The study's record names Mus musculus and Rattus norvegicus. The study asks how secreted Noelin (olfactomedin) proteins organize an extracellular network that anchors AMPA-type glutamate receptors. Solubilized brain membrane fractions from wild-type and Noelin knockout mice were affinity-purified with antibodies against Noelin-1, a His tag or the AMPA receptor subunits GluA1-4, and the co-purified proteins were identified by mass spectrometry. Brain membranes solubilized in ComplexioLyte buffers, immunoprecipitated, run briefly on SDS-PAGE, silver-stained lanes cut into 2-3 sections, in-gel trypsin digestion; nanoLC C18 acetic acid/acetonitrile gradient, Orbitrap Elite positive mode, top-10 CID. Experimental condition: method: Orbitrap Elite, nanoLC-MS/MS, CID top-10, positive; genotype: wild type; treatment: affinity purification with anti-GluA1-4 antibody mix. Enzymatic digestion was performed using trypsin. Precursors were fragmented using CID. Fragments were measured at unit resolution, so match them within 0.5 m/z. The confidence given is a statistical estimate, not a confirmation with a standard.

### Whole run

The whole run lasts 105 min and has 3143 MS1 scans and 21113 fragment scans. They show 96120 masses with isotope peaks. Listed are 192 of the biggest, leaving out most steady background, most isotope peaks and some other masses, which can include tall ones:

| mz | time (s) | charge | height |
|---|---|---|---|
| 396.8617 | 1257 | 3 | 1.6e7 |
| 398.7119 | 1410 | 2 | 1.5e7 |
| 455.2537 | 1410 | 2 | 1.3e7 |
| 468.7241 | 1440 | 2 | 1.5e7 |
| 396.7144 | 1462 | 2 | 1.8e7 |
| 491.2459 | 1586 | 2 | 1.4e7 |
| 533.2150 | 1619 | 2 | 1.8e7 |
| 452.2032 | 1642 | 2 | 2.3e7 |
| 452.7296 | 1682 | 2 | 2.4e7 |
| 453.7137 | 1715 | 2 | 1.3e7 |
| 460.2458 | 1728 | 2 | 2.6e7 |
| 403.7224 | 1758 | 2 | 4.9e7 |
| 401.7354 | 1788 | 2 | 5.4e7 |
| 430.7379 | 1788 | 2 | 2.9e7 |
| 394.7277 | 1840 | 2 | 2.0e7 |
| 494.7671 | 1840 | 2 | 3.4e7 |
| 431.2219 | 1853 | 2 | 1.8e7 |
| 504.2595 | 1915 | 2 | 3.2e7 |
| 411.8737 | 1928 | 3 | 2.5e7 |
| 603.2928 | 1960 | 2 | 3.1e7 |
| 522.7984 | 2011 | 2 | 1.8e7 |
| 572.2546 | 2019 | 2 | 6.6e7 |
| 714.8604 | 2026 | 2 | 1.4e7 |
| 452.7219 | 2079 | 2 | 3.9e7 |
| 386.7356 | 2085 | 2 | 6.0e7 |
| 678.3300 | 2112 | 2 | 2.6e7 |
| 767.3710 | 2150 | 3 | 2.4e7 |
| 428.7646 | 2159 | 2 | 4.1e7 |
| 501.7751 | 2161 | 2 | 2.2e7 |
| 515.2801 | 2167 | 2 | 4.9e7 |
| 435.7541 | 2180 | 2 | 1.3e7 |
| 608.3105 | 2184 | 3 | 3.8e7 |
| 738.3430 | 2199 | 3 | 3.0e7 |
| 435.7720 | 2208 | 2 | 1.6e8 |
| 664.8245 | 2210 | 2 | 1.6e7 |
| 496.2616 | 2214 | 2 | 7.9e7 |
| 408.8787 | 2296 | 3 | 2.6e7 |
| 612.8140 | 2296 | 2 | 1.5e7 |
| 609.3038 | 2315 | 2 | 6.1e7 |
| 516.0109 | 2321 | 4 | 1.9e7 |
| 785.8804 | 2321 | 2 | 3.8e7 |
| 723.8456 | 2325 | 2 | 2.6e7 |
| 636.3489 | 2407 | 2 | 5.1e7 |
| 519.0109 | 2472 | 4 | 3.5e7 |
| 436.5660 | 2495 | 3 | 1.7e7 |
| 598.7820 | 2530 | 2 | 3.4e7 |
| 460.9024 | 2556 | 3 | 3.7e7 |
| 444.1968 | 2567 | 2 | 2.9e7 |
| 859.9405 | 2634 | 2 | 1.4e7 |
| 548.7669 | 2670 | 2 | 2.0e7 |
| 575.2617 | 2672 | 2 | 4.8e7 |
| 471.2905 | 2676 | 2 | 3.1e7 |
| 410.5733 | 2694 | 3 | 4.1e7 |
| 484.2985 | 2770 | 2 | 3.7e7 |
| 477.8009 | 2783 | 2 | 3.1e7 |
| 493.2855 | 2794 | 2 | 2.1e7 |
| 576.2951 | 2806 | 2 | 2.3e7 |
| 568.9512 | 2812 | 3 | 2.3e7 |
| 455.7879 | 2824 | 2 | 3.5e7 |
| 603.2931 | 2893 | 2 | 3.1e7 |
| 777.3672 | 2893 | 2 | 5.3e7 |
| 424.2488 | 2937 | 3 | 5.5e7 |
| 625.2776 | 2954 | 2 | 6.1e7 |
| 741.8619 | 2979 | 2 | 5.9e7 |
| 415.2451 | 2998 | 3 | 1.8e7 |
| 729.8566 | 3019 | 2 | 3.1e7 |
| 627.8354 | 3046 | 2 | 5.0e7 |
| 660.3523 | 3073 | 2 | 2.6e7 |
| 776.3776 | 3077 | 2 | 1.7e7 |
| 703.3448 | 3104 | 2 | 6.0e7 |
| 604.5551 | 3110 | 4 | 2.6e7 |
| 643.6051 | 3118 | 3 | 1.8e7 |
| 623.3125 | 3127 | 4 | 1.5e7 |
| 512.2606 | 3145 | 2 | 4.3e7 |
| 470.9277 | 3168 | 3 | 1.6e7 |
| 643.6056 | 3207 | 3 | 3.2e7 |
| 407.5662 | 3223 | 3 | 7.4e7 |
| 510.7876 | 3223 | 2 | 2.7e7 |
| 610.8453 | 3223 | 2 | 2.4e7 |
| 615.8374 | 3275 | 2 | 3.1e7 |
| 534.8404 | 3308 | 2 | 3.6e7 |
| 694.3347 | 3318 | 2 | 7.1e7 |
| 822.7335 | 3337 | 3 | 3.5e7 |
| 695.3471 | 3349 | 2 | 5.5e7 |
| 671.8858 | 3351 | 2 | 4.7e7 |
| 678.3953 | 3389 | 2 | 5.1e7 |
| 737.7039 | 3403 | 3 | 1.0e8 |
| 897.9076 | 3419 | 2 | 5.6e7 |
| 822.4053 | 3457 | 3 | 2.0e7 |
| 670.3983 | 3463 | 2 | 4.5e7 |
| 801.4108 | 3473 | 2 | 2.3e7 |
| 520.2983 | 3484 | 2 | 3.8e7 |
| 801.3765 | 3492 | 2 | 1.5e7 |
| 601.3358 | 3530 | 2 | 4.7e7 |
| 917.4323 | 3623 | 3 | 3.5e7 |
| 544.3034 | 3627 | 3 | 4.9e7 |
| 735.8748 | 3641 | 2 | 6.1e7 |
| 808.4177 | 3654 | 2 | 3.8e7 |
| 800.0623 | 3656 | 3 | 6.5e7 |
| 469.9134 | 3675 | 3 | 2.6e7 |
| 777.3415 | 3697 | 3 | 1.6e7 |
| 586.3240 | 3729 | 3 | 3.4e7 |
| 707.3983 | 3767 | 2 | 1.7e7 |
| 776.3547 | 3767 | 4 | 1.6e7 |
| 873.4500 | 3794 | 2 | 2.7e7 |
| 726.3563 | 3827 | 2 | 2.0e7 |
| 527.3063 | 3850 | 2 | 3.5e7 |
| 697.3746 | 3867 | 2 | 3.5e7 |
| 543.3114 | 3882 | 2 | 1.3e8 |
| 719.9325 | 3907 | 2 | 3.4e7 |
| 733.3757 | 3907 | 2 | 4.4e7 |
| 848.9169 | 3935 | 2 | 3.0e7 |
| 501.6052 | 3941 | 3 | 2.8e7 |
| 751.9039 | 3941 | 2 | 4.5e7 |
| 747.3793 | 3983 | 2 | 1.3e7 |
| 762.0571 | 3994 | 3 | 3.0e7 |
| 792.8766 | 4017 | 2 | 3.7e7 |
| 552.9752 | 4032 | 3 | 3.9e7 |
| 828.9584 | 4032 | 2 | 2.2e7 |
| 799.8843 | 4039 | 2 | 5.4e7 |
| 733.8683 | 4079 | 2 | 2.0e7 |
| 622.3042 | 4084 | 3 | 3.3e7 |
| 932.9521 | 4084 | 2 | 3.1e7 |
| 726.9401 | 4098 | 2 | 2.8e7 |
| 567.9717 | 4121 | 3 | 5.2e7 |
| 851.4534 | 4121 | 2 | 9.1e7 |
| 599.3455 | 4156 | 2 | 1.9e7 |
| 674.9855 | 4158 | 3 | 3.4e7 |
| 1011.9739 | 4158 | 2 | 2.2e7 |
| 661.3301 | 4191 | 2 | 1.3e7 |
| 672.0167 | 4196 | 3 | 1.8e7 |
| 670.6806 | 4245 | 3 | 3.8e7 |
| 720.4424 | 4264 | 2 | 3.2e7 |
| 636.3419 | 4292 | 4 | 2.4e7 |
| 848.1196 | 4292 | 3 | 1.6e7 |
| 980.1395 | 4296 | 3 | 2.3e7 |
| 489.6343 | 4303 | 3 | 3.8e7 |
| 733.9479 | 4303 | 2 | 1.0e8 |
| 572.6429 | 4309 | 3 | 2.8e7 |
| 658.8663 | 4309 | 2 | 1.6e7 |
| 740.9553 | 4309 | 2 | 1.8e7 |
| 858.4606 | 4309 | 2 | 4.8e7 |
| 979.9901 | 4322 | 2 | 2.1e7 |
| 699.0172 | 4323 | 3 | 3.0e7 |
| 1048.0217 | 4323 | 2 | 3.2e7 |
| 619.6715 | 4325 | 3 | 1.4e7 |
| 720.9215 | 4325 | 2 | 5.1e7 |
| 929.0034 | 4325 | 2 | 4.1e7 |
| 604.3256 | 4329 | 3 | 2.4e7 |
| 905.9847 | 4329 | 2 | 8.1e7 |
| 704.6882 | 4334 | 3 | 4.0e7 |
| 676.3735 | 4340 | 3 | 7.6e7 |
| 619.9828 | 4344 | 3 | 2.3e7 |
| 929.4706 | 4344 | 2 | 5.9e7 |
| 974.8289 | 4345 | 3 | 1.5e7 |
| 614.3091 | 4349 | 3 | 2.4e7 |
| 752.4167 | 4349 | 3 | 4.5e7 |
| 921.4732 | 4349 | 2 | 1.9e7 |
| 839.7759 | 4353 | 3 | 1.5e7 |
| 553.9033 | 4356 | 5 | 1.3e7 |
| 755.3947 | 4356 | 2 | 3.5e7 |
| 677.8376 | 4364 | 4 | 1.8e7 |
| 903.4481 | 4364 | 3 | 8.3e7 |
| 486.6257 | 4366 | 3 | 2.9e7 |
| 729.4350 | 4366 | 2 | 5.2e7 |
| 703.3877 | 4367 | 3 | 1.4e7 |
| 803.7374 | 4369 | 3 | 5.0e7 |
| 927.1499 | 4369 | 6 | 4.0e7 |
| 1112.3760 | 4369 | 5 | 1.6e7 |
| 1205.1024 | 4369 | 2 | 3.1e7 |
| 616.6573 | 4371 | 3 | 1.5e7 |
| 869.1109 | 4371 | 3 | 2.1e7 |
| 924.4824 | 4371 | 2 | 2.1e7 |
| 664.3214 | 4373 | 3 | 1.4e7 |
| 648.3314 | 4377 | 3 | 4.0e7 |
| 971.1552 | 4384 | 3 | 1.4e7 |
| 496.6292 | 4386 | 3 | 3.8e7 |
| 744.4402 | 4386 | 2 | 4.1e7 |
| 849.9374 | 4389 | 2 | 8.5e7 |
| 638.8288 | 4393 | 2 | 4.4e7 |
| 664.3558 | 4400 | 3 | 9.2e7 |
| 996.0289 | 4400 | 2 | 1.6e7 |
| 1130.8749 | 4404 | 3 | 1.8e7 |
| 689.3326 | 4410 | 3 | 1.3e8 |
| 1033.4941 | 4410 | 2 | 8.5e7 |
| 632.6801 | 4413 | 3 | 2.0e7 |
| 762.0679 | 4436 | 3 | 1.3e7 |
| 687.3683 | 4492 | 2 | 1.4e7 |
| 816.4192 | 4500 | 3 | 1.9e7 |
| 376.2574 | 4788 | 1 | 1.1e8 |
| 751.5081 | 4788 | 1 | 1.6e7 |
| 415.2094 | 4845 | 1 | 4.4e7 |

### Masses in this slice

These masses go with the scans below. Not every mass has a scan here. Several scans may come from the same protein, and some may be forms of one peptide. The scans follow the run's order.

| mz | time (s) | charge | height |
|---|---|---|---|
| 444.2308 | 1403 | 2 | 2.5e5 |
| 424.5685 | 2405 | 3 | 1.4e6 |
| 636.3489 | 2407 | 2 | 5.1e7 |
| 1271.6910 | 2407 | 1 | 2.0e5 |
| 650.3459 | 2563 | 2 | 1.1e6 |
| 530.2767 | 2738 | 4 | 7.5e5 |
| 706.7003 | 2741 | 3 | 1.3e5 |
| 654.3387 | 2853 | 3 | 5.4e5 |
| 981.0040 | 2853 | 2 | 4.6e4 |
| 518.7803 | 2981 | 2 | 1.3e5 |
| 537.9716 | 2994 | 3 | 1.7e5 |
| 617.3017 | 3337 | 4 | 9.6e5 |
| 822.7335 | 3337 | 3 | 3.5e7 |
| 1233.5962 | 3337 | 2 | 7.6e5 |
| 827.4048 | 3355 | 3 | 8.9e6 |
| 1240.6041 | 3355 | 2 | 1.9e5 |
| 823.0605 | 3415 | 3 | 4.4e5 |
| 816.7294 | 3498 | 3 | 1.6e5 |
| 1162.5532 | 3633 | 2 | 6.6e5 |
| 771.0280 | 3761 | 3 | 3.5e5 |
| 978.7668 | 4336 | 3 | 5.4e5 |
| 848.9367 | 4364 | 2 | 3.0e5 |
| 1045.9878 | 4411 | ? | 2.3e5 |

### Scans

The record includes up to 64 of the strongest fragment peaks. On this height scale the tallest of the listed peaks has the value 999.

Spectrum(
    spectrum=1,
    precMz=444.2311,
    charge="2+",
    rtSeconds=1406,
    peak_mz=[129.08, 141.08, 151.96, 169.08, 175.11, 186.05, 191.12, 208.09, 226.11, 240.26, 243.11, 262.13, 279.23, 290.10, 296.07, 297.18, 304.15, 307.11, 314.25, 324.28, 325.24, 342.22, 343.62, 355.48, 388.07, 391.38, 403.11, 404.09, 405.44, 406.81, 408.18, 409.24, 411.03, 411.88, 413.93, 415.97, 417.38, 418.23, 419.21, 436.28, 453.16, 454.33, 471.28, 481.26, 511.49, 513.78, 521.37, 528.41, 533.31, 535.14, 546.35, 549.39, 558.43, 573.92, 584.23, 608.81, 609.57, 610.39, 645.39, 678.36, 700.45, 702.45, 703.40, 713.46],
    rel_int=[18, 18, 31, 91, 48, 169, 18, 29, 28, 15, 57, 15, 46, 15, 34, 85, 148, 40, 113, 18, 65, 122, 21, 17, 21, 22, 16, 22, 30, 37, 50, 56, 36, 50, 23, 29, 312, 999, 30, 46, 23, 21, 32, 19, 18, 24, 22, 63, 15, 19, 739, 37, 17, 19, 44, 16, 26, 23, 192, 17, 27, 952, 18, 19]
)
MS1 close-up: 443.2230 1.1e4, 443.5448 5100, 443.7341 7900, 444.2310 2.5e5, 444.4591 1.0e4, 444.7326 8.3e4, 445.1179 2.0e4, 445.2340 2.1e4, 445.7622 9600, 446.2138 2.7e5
Putative peptide: GQGVEIER - confident
Explained peaks: b2-NH3 = 169.08, y1 = 175.11, b2 = 186.05, b3-NH3 = 226.11, b3 = 243.11, y2 = 304.15, y5-H2O 2+ or a4 = 314.25, b4-NH3 = 325.24, b4 = 342.22, y3 = 417.38, b5-H2O = 453.16, b5 = 471.28, y4 = 546.35, b6 = 584.23, y5 = 645.39, y6 = 702.45, y6 13C = 703.40

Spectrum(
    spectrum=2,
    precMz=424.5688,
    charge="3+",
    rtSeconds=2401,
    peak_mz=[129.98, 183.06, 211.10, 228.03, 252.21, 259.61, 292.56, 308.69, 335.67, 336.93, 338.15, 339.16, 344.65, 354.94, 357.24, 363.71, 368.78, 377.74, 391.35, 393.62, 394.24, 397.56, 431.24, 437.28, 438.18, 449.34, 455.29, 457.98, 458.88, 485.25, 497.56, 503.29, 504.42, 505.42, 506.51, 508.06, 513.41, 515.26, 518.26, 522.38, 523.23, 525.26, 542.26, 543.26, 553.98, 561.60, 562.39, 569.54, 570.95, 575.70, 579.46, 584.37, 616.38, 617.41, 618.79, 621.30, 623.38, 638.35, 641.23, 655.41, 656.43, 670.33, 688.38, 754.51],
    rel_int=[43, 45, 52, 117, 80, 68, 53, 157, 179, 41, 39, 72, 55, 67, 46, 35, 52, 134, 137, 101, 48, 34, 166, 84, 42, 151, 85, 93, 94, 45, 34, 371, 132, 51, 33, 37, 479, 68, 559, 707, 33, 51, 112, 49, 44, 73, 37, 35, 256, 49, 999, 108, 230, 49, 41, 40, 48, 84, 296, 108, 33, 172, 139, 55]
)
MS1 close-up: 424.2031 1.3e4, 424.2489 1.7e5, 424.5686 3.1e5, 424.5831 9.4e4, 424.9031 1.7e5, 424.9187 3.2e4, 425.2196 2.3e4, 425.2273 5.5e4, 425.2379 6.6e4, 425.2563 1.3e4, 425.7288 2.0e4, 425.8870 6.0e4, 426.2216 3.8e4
Putative peptide: QVQVEGLSGNIK - confident
Explained peaks: b2-NH3 = 211.10, b2 = 228.03, y7-H2O 2+ = 335.67, b3-NH3 = 339.16, y7 2+ = 344.65, y3-NH3 = 357.24, b7 2+ = 377.74, y4 = 431.24, b4-H2O = 437.28, b4 = 455.29, y9 2+ = 458.88, y5 = 518.26, b5 = 584.37, b6 = 641.23, y7-H2O = 670.33, y7 = 688.38, b7 = 754.51

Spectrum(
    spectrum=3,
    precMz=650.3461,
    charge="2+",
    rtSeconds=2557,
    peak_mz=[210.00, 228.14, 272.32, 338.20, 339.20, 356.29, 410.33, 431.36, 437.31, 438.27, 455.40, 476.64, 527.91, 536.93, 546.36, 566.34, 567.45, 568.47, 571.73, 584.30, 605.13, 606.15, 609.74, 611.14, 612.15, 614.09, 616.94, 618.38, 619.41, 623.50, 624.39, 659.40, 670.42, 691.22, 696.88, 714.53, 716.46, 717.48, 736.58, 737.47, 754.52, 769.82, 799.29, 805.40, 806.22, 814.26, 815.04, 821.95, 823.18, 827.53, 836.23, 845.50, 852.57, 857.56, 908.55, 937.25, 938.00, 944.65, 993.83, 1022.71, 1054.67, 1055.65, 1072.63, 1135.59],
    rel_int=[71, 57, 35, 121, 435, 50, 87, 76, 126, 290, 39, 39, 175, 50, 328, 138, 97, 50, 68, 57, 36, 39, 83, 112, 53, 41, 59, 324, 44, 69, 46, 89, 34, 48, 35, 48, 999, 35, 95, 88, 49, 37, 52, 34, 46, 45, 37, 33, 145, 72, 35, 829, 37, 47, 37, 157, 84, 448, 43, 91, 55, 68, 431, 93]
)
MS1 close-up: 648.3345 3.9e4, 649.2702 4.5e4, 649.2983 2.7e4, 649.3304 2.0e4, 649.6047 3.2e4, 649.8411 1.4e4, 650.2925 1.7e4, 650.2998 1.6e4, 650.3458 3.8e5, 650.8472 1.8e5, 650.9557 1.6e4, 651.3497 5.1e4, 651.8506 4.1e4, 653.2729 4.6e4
Relative to scan 2, the neutral mass is about 27.99 Da heavier. Recurring here: that scan's b2, b4, b5, b7 and y4. Moved by the same mass: that scan's y5 to 546.36, y7 to 716.46.
Putative peptide: QVQVEGLS[+27.9949]GNIK - probable
Explained peaks: b2 = 228.14, b3-H2O = 338.20, b3-NH3 = 339.20, y4 = 431.36, b4-H2O = 437.31, b4-NH3 = 438.27, b4 = 455.40, y10-H2O 2+ = 527.91, y10 2+ = 536.93, y5 = 546.36, b5-H2O = 566.34, b5 = 584.30, b6-H2O = 623.50, y6 = 659.40, y7 = 716.46, y7 13C = 717.48, b7-H2O = 736.58, b7 = 754.52, y8-H2O = 827.53, y8 = 845.50, b8-NH3 = 852.57, b9-H2O = 908.55, y9 = 944.65, y10-H2O = 1054.67, y10-NH3 = 1055.65, y10 = 1072.63, b11-H2O = 1135.59

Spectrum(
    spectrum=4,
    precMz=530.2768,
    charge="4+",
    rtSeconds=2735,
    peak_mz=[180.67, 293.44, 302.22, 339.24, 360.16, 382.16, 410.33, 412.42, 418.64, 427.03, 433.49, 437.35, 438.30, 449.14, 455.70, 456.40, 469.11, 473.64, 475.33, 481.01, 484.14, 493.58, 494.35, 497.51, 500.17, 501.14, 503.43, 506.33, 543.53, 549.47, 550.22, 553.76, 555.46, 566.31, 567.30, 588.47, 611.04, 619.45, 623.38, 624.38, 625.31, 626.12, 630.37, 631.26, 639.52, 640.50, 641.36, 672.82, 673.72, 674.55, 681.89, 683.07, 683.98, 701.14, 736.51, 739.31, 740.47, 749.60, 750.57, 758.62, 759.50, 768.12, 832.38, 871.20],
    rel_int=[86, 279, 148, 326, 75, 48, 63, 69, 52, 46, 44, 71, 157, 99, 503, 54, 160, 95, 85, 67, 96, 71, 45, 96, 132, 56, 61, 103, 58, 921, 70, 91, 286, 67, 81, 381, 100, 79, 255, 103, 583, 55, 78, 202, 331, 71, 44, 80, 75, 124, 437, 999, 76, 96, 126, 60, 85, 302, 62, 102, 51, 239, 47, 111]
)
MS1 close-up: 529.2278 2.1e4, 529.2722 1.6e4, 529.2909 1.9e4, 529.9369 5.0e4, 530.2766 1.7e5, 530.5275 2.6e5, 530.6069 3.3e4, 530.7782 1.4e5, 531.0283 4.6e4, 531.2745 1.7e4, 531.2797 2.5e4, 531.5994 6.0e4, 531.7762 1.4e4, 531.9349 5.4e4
Putative peptide: QVQVEGLSGNIKFDQN[+0.9840]GKR - probable
Explained peaks: y3 2+ = 180.67, y5 2+ = 302.22, b3-NH3 = 339.24, y3 = 360.16, b4-H2O = 437.35, b4-NH3 = 438.30, y12 3+ = 455.70, y4 = 475.33, y9 2+ = 553.76, y15 3+ = 555.46, b5-H2O = 566.31, b5-NH3 = 567.30, y16 3+ = 588.47, y10 2+ = 611.04, b6-H2O = 623.38, b6-H2O 13C = 624.38, y11 2+ = 639.52, y12 2+ = 683.07, b13 2+ = 701.14, b7-H2O = 736.51, y13 2+ = 739.31, b14-H2O 2+ = 749.60, b14 2+ = 758.62, y14 2+ = 768.12, y15 2+ = 832.38

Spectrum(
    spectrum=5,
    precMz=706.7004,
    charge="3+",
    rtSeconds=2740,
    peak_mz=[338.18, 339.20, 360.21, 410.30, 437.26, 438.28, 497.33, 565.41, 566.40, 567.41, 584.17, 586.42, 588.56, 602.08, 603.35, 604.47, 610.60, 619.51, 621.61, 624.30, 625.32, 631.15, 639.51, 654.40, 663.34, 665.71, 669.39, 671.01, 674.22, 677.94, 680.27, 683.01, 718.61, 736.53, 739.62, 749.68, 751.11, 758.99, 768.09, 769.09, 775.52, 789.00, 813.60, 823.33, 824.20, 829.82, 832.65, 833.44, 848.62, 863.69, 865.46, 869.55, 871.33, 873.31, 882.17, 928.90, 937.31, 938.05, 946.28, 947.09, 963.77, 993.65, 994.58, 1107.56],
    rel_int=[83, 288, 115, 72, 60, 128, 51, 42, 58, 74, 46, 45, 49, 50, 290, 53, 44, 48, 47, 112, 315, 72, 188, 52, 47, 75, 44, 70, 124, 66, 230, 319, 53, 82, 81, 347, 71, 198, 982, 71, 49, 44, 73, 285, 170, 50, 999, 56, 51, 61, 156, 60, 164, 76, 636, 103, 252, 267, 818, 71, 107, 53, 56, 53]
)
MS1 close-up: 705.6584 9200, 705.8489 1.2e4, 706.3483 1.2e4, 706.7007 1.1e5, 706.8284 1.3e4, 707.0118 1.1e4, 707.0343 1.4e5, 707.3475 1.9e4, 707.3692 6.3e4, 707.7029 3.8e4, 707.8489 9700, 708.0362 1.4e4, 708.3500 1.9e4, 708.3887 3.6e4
The same neutral mass as scan 4, at another charge and at about the same time. Recurring here: scan 4's y3, y11 2+, y12 2+, y13 2+, y14 2+ and y15 2+.
Putative peptide: QVQVEGLSGNIKFDQN[+0.9840]GKR - probable
Explained peaks: b3-H2O = 338.18, b3-NH3 = 339.20, y3 = 360.21, b4-H2O = 437.26, b4-NH3 = 438.28, b5-H2O = 566.40, y5 = 603.35, y5 13C = 604.47, b6-NH3 = 624.30, y11 2+ = 639.51, y12 2+ = 683.01, b7-H2O = 736.53, y13 2+ = 739.62, b14-H2O 2+ = 749.68, y14 2+ = 768.09, b8-H2O or y15-H2O 2+ = 823.33, y15 2+ = 832.65, y7 = 865.46, y16 2+ = 882.17, y17 2+ = 946.28, b18-H2O 2+ = 963.77, y8 = 993.65, b11-H2O = 1107.56

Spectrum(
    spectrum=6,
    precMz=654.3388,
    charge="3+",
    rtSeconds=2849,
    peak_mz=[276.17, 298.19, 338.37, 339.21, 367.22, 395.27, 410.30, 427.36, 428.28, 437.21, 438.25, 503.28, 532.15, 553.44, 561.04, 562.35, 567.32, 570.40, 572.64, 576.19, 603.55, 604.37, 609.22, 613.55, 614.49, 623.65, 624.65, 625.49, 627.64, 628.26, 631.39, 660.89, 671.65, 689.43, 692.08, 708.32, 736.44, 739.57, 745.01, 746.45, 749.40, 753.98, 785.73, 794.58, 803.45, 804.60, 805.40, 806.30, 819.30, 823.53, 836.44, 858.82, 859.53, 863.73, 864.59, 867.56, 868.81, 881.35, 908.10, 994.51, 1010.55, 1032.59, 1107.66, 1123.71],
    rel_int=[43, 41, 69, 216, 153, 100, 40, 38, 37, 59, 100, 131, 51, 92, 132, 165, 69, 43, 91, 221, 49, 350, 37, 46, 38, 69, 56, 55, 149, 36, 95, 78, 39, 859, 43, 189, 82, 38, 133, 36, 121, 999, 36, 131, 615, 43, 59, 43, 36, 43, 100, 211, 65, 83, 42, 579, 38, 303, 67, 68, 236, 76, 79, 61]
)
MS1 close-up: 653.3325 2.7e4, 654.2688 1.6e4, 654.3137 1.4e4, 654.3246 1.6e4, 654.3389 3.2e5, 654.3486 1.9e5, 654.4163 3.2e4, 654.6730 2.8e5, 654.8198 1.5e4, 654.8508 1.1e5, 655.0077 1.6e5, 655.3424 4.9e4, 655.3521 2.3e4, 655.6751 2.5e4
Relative to scan 4, the neutral mass is about 157.08 Da lighter. Shifted by that mass, divided by the ion's charge: scan 4's y10 2+ to 532.15 (y9 2+ here), y12 2+ to 604.37 (y11 2+ here), y13 2+ to 660.89 (y12 2+ here), y14 2+ to 689.43 (y13 2+ here), y15 2+ to 753.98 (y14 2+ here).
Putative peptide: QVQVEGLSGNIKFDQNGK - confident
Explained peaks: b3-NH3 = 339.21, b4-H2O = 437.21, b4-NH3 = 438.25, y14 3+ = 503.28, y9 2+ = 532.15, y5 or y10 2+ = 561.04, y11 2+ = 604.37, b12 2+ = 627.64, y12 2+ = 660.89, y13 2+ = 689.43, y6 = 708.32, b7-H2O = 736.44, y14-H2O 2+ = 745.01, b14-H2O 2+ = 749.40, y14 2+ = 753.98, y15 2+ = 803.45, y7-NH3 = 819.30, y7 = 836.44, y16-NH3 2+ or y16-H2O 2+ = 858.82, y16 2+ = 867.56

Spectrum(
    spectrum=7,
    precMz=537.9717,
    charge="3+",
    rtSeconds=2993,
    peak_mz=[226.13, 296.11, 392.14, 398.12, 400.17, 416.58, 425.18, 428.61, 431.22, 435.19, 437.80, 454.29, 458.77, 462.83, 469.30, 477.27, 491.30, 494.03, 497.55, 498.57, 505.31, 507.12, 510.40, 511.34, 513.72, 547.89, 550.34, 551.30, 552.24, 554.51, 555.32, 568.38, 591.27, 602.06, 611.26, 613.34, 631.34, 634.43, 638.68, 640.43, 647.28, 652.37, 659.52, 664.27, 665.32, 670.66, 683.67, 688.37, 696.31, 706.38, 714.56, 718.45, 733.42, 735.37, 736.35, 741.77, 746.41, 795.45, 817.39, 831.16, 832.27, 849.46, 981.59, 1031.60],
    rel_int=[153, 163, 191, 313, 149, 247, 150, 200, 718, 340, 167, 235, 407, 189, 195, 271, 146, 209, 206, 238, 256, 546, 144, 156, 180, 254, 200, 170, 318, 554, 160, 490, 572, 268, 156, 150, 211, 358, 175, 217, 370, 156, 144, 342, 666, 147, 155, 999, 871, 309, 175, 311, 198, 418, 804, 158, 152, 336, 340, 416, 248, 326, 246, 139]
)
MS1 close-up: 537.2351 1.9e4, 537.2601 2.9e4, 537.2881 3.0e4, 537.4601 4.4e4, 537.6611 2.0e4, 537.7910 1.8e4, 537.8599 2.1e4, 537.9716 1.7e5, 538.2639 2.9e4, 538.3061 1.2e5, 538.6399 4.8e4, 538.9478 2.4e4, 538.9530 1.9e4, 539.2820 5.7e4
Relative to scan 2, this peptide measures about 340.21 Da heavier. Recurring here: scan 2's y4, y7 and y9 2+. Moved by the same mass, divided by the ion's charge: scan 2's b2 to 568.38 (b5 here), b4 to 795.45 (b7 here), b6 to 981.59 (b9 here), b7 2+ to 547.89 (b10 2+ here).
Putative peptide: ALK[+27.9949]QVQVEGLSGNIK - possible; or [+27.9949]-ALKQVQVEGLSGNIK - unlikely
Explained peaks (top candidate): b7 2+ = 398.12, y4 = 431.22, y9 2+ = 458.77, b8 2+ = 462.83, b4 = 469.30, b9 2+ = 491.30, b10 2+ = 547.89, b5-H2O = 550.34, b5 = 568.38, b11 2+ = 591.27, y6-H2O = 613.34, y6 = 631.34, y7 = 688.37, b6 = 696.31, y13 2+ = 714.56, b14 2+ = 733.42, b7 = 795.45, y8 = 817.39, b9 = 981.59

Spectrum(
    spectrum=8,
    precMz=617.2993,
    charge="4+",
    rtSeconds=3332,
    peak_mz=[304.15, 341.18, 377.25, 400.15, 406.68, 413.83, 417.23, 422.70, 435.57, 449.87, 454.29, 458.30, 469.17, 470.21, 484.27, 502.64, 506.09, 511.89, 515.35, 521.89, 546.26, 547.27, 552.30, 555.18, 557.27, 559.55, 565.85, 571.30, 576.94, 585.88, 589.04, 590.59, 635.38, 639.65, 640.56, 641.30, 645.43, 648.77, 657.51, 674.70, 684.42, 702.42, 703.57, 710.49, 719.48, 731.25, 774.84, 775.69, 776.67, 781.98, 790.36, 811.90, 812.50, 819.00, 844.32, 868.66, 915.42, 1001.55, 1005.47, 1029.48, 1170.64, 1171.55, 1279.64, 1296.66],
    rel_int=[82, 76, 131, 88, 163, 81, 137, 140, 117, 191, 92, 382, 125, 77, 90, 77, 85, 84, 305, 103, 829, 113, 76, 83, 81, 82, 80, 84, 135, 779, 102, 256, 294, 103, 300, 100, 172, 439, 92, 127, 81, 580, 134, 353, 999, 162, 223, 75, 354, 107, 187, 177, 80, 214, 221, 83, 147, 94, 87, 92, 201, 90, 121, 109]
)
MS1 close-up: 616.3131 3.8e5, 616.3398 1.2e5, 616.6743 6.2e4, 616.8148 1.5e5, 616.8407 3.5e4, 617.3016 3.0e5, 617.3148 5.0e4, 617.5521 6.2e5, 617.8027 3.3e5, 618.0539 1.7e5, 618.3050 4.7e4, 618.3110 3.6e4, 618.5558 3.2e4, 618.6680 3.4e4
Against scan 1, this peptide measures about 1578.72 Da heavier. Recurring here: that scan's y2, y3, y4, y5 and y6.
Putative peptide: RGNAGDC[+57.0215]LANPAVPWGQGVEIER - confident
Explained peaks: y2 = 304.15, y3 = 417.23, b8 2+ = 422.70, b9 2+ = 458.30, b10 2+ = 515.35, y4 = 546.26, y4 13C = 547.27, b6 = 571.30, y10 2+ = 585.88, y11 2+ = 635.38, y5 = 645.43, b13 2+ = 648.77, y6 = 702.42, y6 13C = 703.57, y13-H2O 2+ = 710.49, y13 2+ = 719.48, b7 = 731.25, y14 2+ = 776.67, b15 2+ = 790.36, y15 2+ = 811.90, b16 2+ = 819.00, b8 = 844.32, y16 2+ = 868.66, b9 = 915.42, b10 = 1029.48, y10 = 1170.64, y10 13C = 1171.55, b13 = 1296.66

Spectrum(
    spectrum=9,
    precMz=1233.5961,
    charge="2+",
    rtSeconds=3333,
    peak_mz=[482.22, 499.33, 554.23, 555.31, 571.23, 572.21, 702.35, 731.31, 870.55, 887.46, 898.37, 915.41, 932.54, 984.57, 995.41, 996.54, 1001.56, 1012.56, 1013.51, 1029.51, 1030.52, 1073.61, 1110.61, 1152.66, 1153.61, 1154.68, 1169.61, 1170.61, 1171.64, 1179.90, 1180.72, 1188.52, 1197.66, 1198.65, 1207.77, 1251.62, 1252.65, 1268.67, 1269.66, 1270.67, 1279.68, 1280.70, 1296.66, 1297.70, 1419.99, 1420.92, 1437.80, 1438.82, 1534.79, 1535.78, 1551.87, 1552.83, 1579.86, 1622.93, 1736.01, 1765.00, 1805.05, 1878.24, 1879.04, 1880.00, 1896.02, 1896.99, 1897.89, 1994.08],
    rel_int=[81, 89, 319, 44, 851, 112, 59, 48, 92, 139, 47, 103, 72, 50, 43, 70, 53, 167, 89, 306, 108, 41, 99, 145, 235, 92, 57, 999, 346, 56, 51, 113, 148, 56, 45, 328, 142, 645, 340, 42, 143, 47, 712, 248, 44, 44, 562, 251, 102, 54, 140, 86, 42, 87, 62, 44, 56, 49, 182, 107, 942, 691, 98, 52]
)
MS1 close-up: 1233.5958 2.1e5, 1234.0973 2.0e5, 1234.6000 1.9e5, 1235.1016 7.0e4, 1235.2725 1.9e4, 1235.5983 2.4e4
The same neutral mass as scan 8, at another charge and at about the same time. Shared peaks include scan 8's b6, b7, b9, b10, b13, y6 and y10.
Putative peptide: RGNAGDC[+57.0215]LANPAVPWGQGVEIER - probable
Explained peaks: b6-NH3 = 554.23, b6-NH3 13C = 555.31, b6 = 571.23, b6 13C = 572.21, y6 = 702.35, b7 = 731.31, y8-NH3 = 870.55, y8 = 887.46, b9-NH3 = 898.37, b9 = 915.41, a10 = 1001.56, b10-NH3 = 1012.56, b10-NH3 13C = 1013.51, b10 = 1029.51, b10 13C = 1030.52, y9 = 1073.61, y10-H2O = 1152.66, y10-NH3 = 1153.61, y10-NH3 13C = 1154.68, a12 = 1169.61, y10 = 1170.61, y10 13C = 1171.64, b12 = 1197.66, b12 13C = 1198.65, a13 = 1268.67, y11 = 1269.66, y11 13C = 1270.67, b13-NH3 = 1279.68, b13-NH3 13C = 1280.70, b13 = 1296.66, b13 13C = 1297.70, y13 = 1437.80, y13 13C = 1438.82, y14-NH3 = 1534.79, y14-NH3 13C = 1535.78, y14 = 1551.87, y14 13C = 1552.83, b15 = 1579.86, y15 = 1622.93, y16 = 1736.01, b17 = 1765.00, y17-NH3 = 1879.04, y17-NH3 13C = 1880.00, y17 = 1896.02, y17 13C = 1896.99, y18-NH3 = 1994.08

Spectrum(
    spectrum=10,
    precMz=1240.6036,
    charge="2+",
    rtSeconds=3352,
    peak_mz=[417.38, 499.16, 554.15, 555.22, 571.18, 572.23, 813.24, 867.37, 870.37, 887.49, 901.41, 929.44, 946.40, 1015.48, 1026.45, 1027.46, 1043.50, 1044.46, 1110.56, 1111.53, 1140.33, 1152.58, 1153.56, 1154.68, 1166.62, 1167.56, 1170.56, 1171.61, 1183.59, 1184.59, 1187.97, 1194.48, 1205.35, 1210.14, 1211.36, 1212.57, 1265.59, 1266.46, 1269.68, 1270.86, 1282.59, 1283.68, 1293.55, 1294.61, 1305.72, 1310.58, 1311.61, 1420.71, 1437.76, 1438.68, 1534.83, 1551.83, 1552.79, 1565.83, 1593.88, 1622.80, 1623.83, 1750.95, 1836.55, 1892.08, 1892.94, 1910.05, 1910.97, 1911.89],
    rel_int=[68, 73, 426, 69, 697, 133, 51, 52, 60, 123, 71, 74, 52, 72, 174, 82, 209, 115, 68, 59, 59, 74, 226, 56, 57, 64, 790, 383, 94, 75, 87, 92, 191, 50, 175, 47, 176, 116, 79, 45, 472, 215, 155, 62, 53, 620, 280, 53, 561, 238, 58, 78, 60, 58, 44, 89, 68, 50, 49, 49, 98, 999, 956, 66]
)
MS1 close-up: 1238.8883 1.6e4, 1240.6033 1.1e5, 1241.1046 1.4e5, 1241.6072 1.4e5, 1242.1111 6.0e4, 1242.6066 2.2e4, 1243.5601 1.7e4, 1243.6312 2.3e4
Putative peptide: RGNAGDC[+71.0371]LANPAVPWGQGVEIER - possible
Explained peaks: y3 = 417.38, b6-NH3 = 554.15, b6-NH3 13C = 555.22, b6 = 571.18, b6 13C = 572.23, y8-NH3 = 870.37, y8 = 887.49, a9 = 901.41, b9 = 929.44, a10 = 1015.48, b10-NH3 = 1026.45, b10-NH3 13C = 1027.46, b10 = 1043.50, b10 13C = 1044.46, y10-H2O = 1152.58, y10 = 1170.56, y10 13C = 1171.61, a12 = 1183.59, b12-NH3 = 1194.48, y11 = 1269.68, y11 13C = 1270.86, a13 = 1282.59, b13-NH3 = 1293.55, b13-NH3 13C = 1294.61, b13 = 1310.58, b13 13C = 1311.61, y13-NH3 = 1420.71, y13 = 1437.76, y13 13C = 1438.68, y14-NH3 = 1534.83, y14 = 1551.83, y14 13C = 1552.79, a15 = 1565.83, b15 = 1593.88, y15 = 1622.80, y15 13C = 1623.83, y17-H2O = 1892.08, y17-NH3 = 1892.94, y17 = 1910.05, y17 13C = 1910.97

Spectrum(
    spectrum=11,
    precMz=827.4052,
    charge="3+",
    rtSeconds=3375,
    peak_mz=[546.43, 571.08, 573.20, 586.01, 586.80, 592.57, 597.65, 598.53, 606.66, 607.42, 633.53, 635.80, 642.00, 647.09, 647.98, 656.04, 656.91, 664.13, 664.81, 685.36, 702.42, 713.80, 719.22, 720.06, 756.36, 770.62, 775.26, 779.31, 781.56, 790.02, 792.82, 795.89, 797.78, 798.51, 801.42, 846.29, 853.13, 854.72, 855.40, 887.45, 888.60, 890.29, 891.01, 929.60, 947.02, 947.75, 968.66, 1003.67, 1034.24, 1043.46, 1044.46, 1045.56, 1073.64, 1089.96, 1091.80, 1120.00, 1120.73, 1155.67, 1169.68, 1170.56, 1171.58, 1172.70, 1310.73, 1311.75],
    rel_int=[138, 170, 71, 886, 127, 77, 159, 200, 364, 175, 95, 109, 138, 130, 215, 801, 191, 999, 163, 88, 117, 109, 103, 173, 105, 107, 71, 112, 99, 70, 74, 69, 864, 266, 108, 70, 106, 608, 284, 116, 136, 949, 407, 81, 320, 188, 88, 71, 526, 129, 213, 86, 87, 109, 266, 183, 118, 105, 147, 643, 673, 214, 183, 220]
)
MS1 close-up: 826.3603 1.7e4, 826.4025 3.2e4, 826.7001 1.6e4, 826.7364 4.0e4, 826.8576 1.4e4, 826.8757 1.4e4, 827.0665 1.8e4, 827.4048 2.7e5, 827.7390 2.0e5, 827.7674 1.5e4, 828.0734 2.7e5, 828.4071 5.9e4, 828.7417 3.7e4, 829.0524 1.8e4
Putative peptide: R[+14.0157]GNAGDC[+57.0215]LANPAVPWGQGVEIER - possible; or RGNAGD[+14.0157]C[+57.0215]LANPAVPWGQGVEIER - possible
Explained peaks (top candidate): y4 = 546.43, b11 2+ = 571.08, y10 2+ = 586.01, b12 2+ = 606.66, y11 2+ = 635.80, b13 2+ = 656.04, y6-NH3 = 685.36, y6 = 702.42, b15 2+ = 797.78, y8 = 887.45, b17 2+ = 890.29, b9 = 929.60, y19 2+ = 1034.24, b10 = 1043.46, y9 = 1073.64, y22 2+ = 1155.67, y10 = 1170.56, b13 = 1310.73

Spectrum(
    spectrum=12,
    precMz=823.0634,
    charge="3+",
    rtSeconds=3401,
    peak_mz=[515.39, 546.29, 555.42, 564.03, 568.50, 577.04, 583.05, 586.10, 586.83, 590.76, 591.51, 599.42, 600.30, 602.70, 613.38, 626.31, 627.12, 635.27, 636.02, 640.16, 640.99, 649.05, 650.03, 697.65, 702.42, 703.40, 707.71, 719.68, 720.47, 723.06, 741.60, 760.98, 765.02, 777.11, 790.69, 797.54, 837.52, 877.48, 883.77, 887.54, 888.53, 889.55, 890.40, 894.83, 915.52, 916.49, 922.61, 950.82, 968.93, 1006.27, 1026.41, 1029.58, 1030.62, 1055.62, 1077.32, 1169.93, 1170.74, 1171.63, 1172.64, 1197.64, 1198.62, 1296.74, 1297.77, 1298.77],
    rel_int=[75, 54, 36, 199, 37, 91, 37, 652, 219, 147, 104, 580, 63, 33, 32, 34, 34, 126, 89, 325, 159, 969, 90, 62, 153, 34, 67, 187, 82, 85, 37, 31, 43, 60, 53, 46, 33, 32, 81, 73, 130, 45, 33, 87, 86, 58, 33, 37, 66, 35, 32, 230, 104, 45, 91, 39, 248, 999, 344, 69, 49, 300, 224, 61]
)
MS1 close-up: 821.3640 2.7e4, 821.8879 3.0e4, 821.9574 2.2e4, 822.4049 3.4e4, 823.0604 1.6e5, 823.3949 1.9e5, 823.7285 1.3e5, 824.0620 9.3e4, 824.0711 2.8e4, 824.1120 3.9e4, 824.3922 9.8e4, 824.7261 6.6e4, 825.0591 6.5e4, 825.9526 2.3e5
Compared with scan 9, this peptide measures about 0.99 Da heavier. Recurring here: that scan's b9, b10, b12, b13 and y6.
Putative peptide: RGNAGDC[+57.0215]LANPAVPWGQ[+0.9840]GVEIER - likely; or RGNAGDC[+57.0215]LAN[+0.9840]PAVPWGQGVEIER - unlikely
Explained peaks (top candidate): b10 2+ = 515.39, y4 = 546.29, b11 2+ = 564.03, b12 2+ = 599.42, y11 2+ = 636.02, b13-H2O 2+ = 640.16, b13 2+ = 649.05, b14 2+ = 697.65, y6 = 702.42, y14 2+ = 777.11, b15 2+ = 790.69, b17 2+ = 883.77, y8 = 888.53, y8 13C = 889.55, b9 = 915.52, b9 13C = 916.49, b10 = 1029.58, b10 13C = 1030.62, y10 = 1171.63, y10 13C = 1172.64, b12 = 1197.64, b12 13C = 1198.62, b13 = 1296.74, b13 13C = 1297.77

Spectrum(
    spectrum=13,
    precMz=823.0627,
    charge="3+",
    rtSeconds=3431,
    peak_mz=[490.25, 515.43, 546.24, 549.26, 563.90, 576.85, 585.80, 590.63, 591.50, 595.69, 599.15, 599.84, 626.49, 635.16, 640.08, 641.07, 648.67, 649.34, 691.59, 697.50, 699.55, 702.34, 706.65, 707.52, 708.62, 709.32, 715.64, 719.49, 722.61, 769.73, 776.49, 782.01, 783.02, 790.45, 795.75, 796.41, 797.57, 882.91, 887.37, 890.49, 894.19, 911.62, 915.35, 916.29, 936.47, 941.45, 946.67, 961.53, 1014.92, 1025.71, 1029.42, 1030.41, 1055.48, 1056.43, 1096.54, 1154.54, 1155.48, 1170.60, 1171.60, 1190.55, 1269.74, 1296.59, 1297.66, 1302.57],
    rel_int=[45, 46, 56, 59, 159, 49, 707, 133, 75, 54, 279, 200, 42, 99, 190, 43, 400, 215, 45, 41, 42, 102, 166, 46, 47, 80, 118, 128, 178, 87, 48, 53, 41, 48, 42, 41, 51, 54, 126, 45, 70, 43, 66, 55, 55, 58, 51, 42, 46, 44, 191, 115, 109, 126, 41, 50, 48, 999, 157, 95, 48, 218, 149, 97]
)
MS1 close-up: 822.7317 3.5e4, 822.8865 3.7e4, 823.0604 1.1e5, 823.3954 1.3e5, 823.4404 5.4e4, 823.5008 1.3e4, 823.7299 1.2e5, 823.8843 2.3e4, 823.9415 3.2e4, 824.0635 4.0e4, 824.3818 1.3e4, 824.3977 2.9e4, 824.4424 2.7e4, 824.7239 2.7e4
Putative peptide: RGNAGDC[+57.0215]LANPAVPWGQGVEIER with an M+1 precursor - possible; or RGN[+0.9840]AGDC[+57.0215]LANPAVPWGQGVEIER - unlikely; or RGNAGDC[+57.0215]LAN[+0.9840]PAVPWGQGVEIER - unlikely
Explained peaks (top candidate): y4 = 546.24, b11 2+ = 563.90, y10 2+ = 585.80, b12 2+ = 599.15, y11 2+ = 635.16, b13 2+ = 648.67, b14 2+ = 697.50, y6 = 702.34, y13 2+ = 719.49, y14 2+ = 776.49, b15 2+ = 790.45, b17 2+ = 882.91, y8 or a9 = 887.37, b18 2+ = 911.62, b9 = 915.35, b10 = 1029.42, b10 13C = 1030.41, y9-H2O = 1055.48, y9-NH3 = 1056.43, y10 = 1170.60, y10 13C = 1171.60, y11 = 1269.74, b13 = 1296.59, b13 13C = 1297.66

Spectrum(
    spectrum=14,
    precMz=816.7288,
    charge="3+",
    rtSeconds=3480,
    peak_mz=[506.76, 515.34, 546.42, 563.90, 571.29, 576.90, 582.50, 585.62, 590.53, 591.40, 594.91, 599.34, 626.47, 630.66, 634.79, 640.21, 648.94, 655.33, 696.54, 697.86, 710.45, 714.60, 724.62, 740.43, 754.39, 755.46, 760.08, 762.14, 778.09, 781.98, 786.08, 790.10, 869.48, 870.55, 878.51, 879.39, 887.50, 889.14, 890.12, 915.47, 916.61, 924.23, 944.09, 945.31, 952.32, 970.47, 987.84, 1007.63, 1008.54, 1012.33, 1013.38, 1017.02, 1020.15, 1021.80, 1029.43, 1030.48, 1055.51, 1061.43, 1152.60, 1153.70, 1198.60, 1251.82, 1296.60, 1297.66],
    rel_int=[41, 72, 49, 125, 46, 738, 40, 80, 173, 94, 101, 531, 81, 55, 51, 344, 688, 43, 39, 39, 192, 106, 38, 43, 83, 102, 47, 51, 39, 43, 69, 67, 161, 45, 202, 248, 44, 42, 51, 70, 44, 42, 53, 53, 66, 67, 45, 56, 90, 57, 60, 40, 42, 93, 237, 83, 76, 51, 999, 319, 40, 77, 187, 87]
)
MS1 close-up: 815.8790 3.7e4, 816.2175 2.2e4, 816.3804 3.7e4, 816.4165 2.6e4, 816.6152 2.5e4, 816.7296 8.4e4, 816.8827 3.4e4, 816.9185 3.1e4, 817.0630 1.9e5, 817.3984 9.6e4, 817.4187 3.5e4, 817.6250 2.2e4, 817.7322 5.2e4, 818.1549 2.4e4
Putative peptide: RGNAGDC[+57.0215]LANPAVPWGQGVE[-18.0106]IER - unlikely; or RGNAGDC[+57.0215]LANPAVPWGQGVEIE[-18.0106]R - unlikely
Explained peaks (top candidate): b11 2+ = 563.90, b6 = 571.29, y10 2+ = 576.90, b12-H2O 2+ = 590.53, b12 2+ = 599.34, y11 2+ = 626.47, b13-H2O 2+ or b13-NH3 2+ = 640.21, b13 2+ = 648.94, y13 2+ = 710.45, y8 = 869.48, y8 13C = 870.55, b9 = 915.47, b9 13C = 916.61, b10 = 1029.43, b10 13C = 1030.48, y9 = 1055.51, y10 = 1152.60, y10 13C = 1153.70, y11 = 1251.82, b13 = 1296.60, b13 13C = 1297.66

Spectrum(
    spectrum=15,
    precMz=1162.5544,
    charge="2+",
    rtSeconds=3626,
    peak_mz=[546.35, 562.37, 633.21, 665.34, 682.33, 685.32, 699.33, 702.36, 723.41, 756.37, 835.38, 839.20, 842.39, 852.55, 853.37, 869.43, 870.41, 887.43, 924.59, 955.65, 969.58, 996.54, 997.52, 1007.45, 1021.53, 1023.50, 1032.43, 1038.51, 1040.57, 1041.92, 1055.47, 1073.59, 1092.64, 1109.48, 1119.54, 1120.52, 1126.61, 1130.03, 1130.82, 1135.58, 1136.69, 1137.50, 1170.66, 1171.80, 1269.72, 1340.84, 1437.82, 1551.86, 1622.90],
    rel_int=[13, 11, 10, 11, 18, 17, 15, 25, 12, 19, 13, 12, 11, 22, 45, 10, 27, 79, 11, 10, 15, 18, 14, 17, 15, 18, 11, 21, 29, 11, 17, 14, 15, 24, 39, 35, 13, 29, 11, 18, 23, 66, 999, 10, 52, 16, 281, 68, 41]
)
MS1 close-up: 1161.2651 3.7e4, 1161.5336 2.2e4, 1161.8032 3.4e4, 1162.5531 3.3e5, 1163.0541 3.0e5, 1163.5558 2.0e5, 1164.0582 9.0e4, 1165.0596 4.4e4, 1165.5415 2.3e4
Putative peptide: unknown

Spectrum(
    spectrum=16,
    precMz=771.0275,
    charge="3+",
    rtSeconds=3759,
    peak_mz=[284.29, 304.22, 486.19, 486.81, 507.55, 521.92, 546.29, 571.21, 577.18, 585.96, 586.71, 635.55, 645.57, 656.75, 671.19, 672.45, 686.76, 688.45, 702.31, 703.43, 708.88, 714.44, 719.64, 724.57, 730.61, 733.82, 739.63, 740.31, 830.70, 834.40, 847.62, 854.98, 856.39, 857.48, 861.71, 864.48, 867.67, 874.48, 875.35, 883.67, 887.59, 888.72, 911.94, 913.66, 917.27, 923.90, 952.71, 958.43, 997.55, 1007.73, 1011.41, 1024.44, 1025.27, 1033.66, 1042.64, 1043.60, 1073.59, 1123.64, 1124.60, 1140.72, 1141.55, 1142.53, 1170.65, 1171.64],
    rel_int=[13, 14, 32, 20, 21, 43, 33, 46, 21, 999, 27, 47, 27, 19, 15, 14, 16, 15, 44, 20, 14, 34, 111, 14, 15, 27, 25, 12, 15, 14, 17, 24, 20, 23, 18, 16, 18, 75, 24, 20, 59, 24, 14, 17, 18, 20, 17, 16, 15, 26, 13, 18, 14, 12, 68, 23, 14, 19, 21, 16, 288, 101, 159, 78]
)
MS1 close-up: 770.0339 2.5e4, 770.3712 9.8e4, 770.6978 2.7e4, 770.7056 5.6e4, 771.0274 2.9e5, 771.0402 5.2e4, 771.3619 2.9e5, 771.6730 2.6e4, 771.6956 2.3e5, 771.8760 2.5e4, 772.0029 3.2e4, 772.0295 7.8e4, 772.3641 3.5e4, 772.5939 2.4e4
Against scan 8, the neutral mass is about 155.11 Da lighter. Recurring here: scan 8's y4, y5, y6, y10, y10 2+, y11 2+ and y13 2+. Moved by the same mass: scan 8's b10 to 874.48 (b9 here), b13 to 1141.55 (b12 here).
Putative peptide: GNAGDC[+57.0215]LAN[+0.9840]PAVPWGQGVEIER - possible; or GN[+0.9840]AGDC[+57.0215]LANPAVPWGQGVEIER - unlikely
Explained peaks (top candidate): b11 2+ = 521.92, y4 = 546.29, y10 2+ = 585.96, y11 2+ = 635.55, y5 = 645.57, y6 = 702.31, y6 13C = 703.43, y13 2+ = 719.64, b9-NH3 = 857.48, b9 = 874.48, b9 13C = 875.35, y8 = 887.59, y8 13C = 888.72, b11 = 1042.64, b11 13C = 1043.60, b12-NH3 = 1124.60, b12 = 1141.55, b12 13C = 1142.53, y10 = 1170.65, y10 13C = 1171.64

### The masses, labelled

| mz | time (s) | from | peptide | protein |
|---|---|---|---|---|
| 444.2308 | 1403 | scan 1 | GQGVEIER | Gria2 |
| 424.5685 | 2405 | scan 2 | QVQVEGLSGNIK | Gria2 |
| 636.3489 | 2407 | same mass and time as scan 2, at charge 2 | QVQVEGLSGNIK | Gria2 |
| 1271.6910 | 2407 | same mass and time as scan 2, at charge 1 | QVQVEGLSGNIK | Gria2 |
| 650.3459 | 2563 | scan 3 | QVQVEGLS[+27.9949]GNIK | Gria2 |
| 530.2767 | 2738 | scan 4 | QVQVEGLSGNIKFDQN[+0.9840]GKR | Gria2 |
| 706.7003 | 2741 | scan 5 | QVQVEGLSGNIKFDQN[+0.9840]GKR | Gria2 |
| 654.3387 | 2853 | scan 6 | QVQVEGLSGNIKFDQNGK | Gria2 |
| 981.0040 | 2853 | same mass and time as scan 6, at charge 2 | QVQVEGLSGNIKFDQNGK | Gria2 |
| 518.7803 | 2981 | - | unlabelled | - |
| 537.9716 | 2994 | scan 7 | ALK[+27.9949]QVQVEGLSGNIK (site uncertain) | Gria2 |
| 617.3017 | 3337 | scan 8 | RGNAGDC[+57.0215]LANPAVPWGQGVEIER | Gria2 |
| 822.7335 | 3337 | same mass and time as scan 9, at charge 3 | RGNAGDC[+57.0215]LANPAVPWGQGVEIER | Gria2 |
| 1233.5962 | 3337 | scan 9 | RGNAGDC[+57.0215]LANPAVPWGQGVEIER | Gria2 |
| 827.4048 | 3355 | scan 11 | R[+14.0157]GNAGDC[+57.0215]LANPAVPWGQGVEIER (site uncertain) | Gria2 |
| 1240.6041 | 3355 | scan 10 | RGNAGDC[+71.0371]LANPAVPWGQGVEIER (only a guess) | Gria2, if the peptide is right |
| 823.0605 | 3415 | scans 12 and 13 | RGNAGDC[+57.0215]LANPAVPWGQ[+0.9840]GVEIER (site uncertain) | Gria2 |
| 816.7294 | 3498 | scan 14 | RGNAGDC[+57.0215]LANPAVPWGQGVE[-18.0106]IER (only a guess) | Gria2, if the peptide is right |
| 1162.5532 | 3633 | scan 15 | unlabelled | - |
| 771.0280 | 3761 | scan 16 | GNAGDC[+57.0215]LAN[+0.9840]PAVPWGQGVEIER (site uncertain) | Gria2 |
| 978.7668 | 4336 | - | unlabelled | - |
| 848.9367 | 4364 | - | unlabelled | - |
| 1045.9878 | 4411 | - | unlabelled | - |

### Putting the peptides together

- Scans 1, 2, 3, 4, 5, 6, 7, 8, 9, 11, 12, 13 and 16: 7 peptides of Glutamate receptor 2 (Gria2, P23819). These scans cover residues 324-368 of its 883 residues. Scans 10 and 14 may belong here too.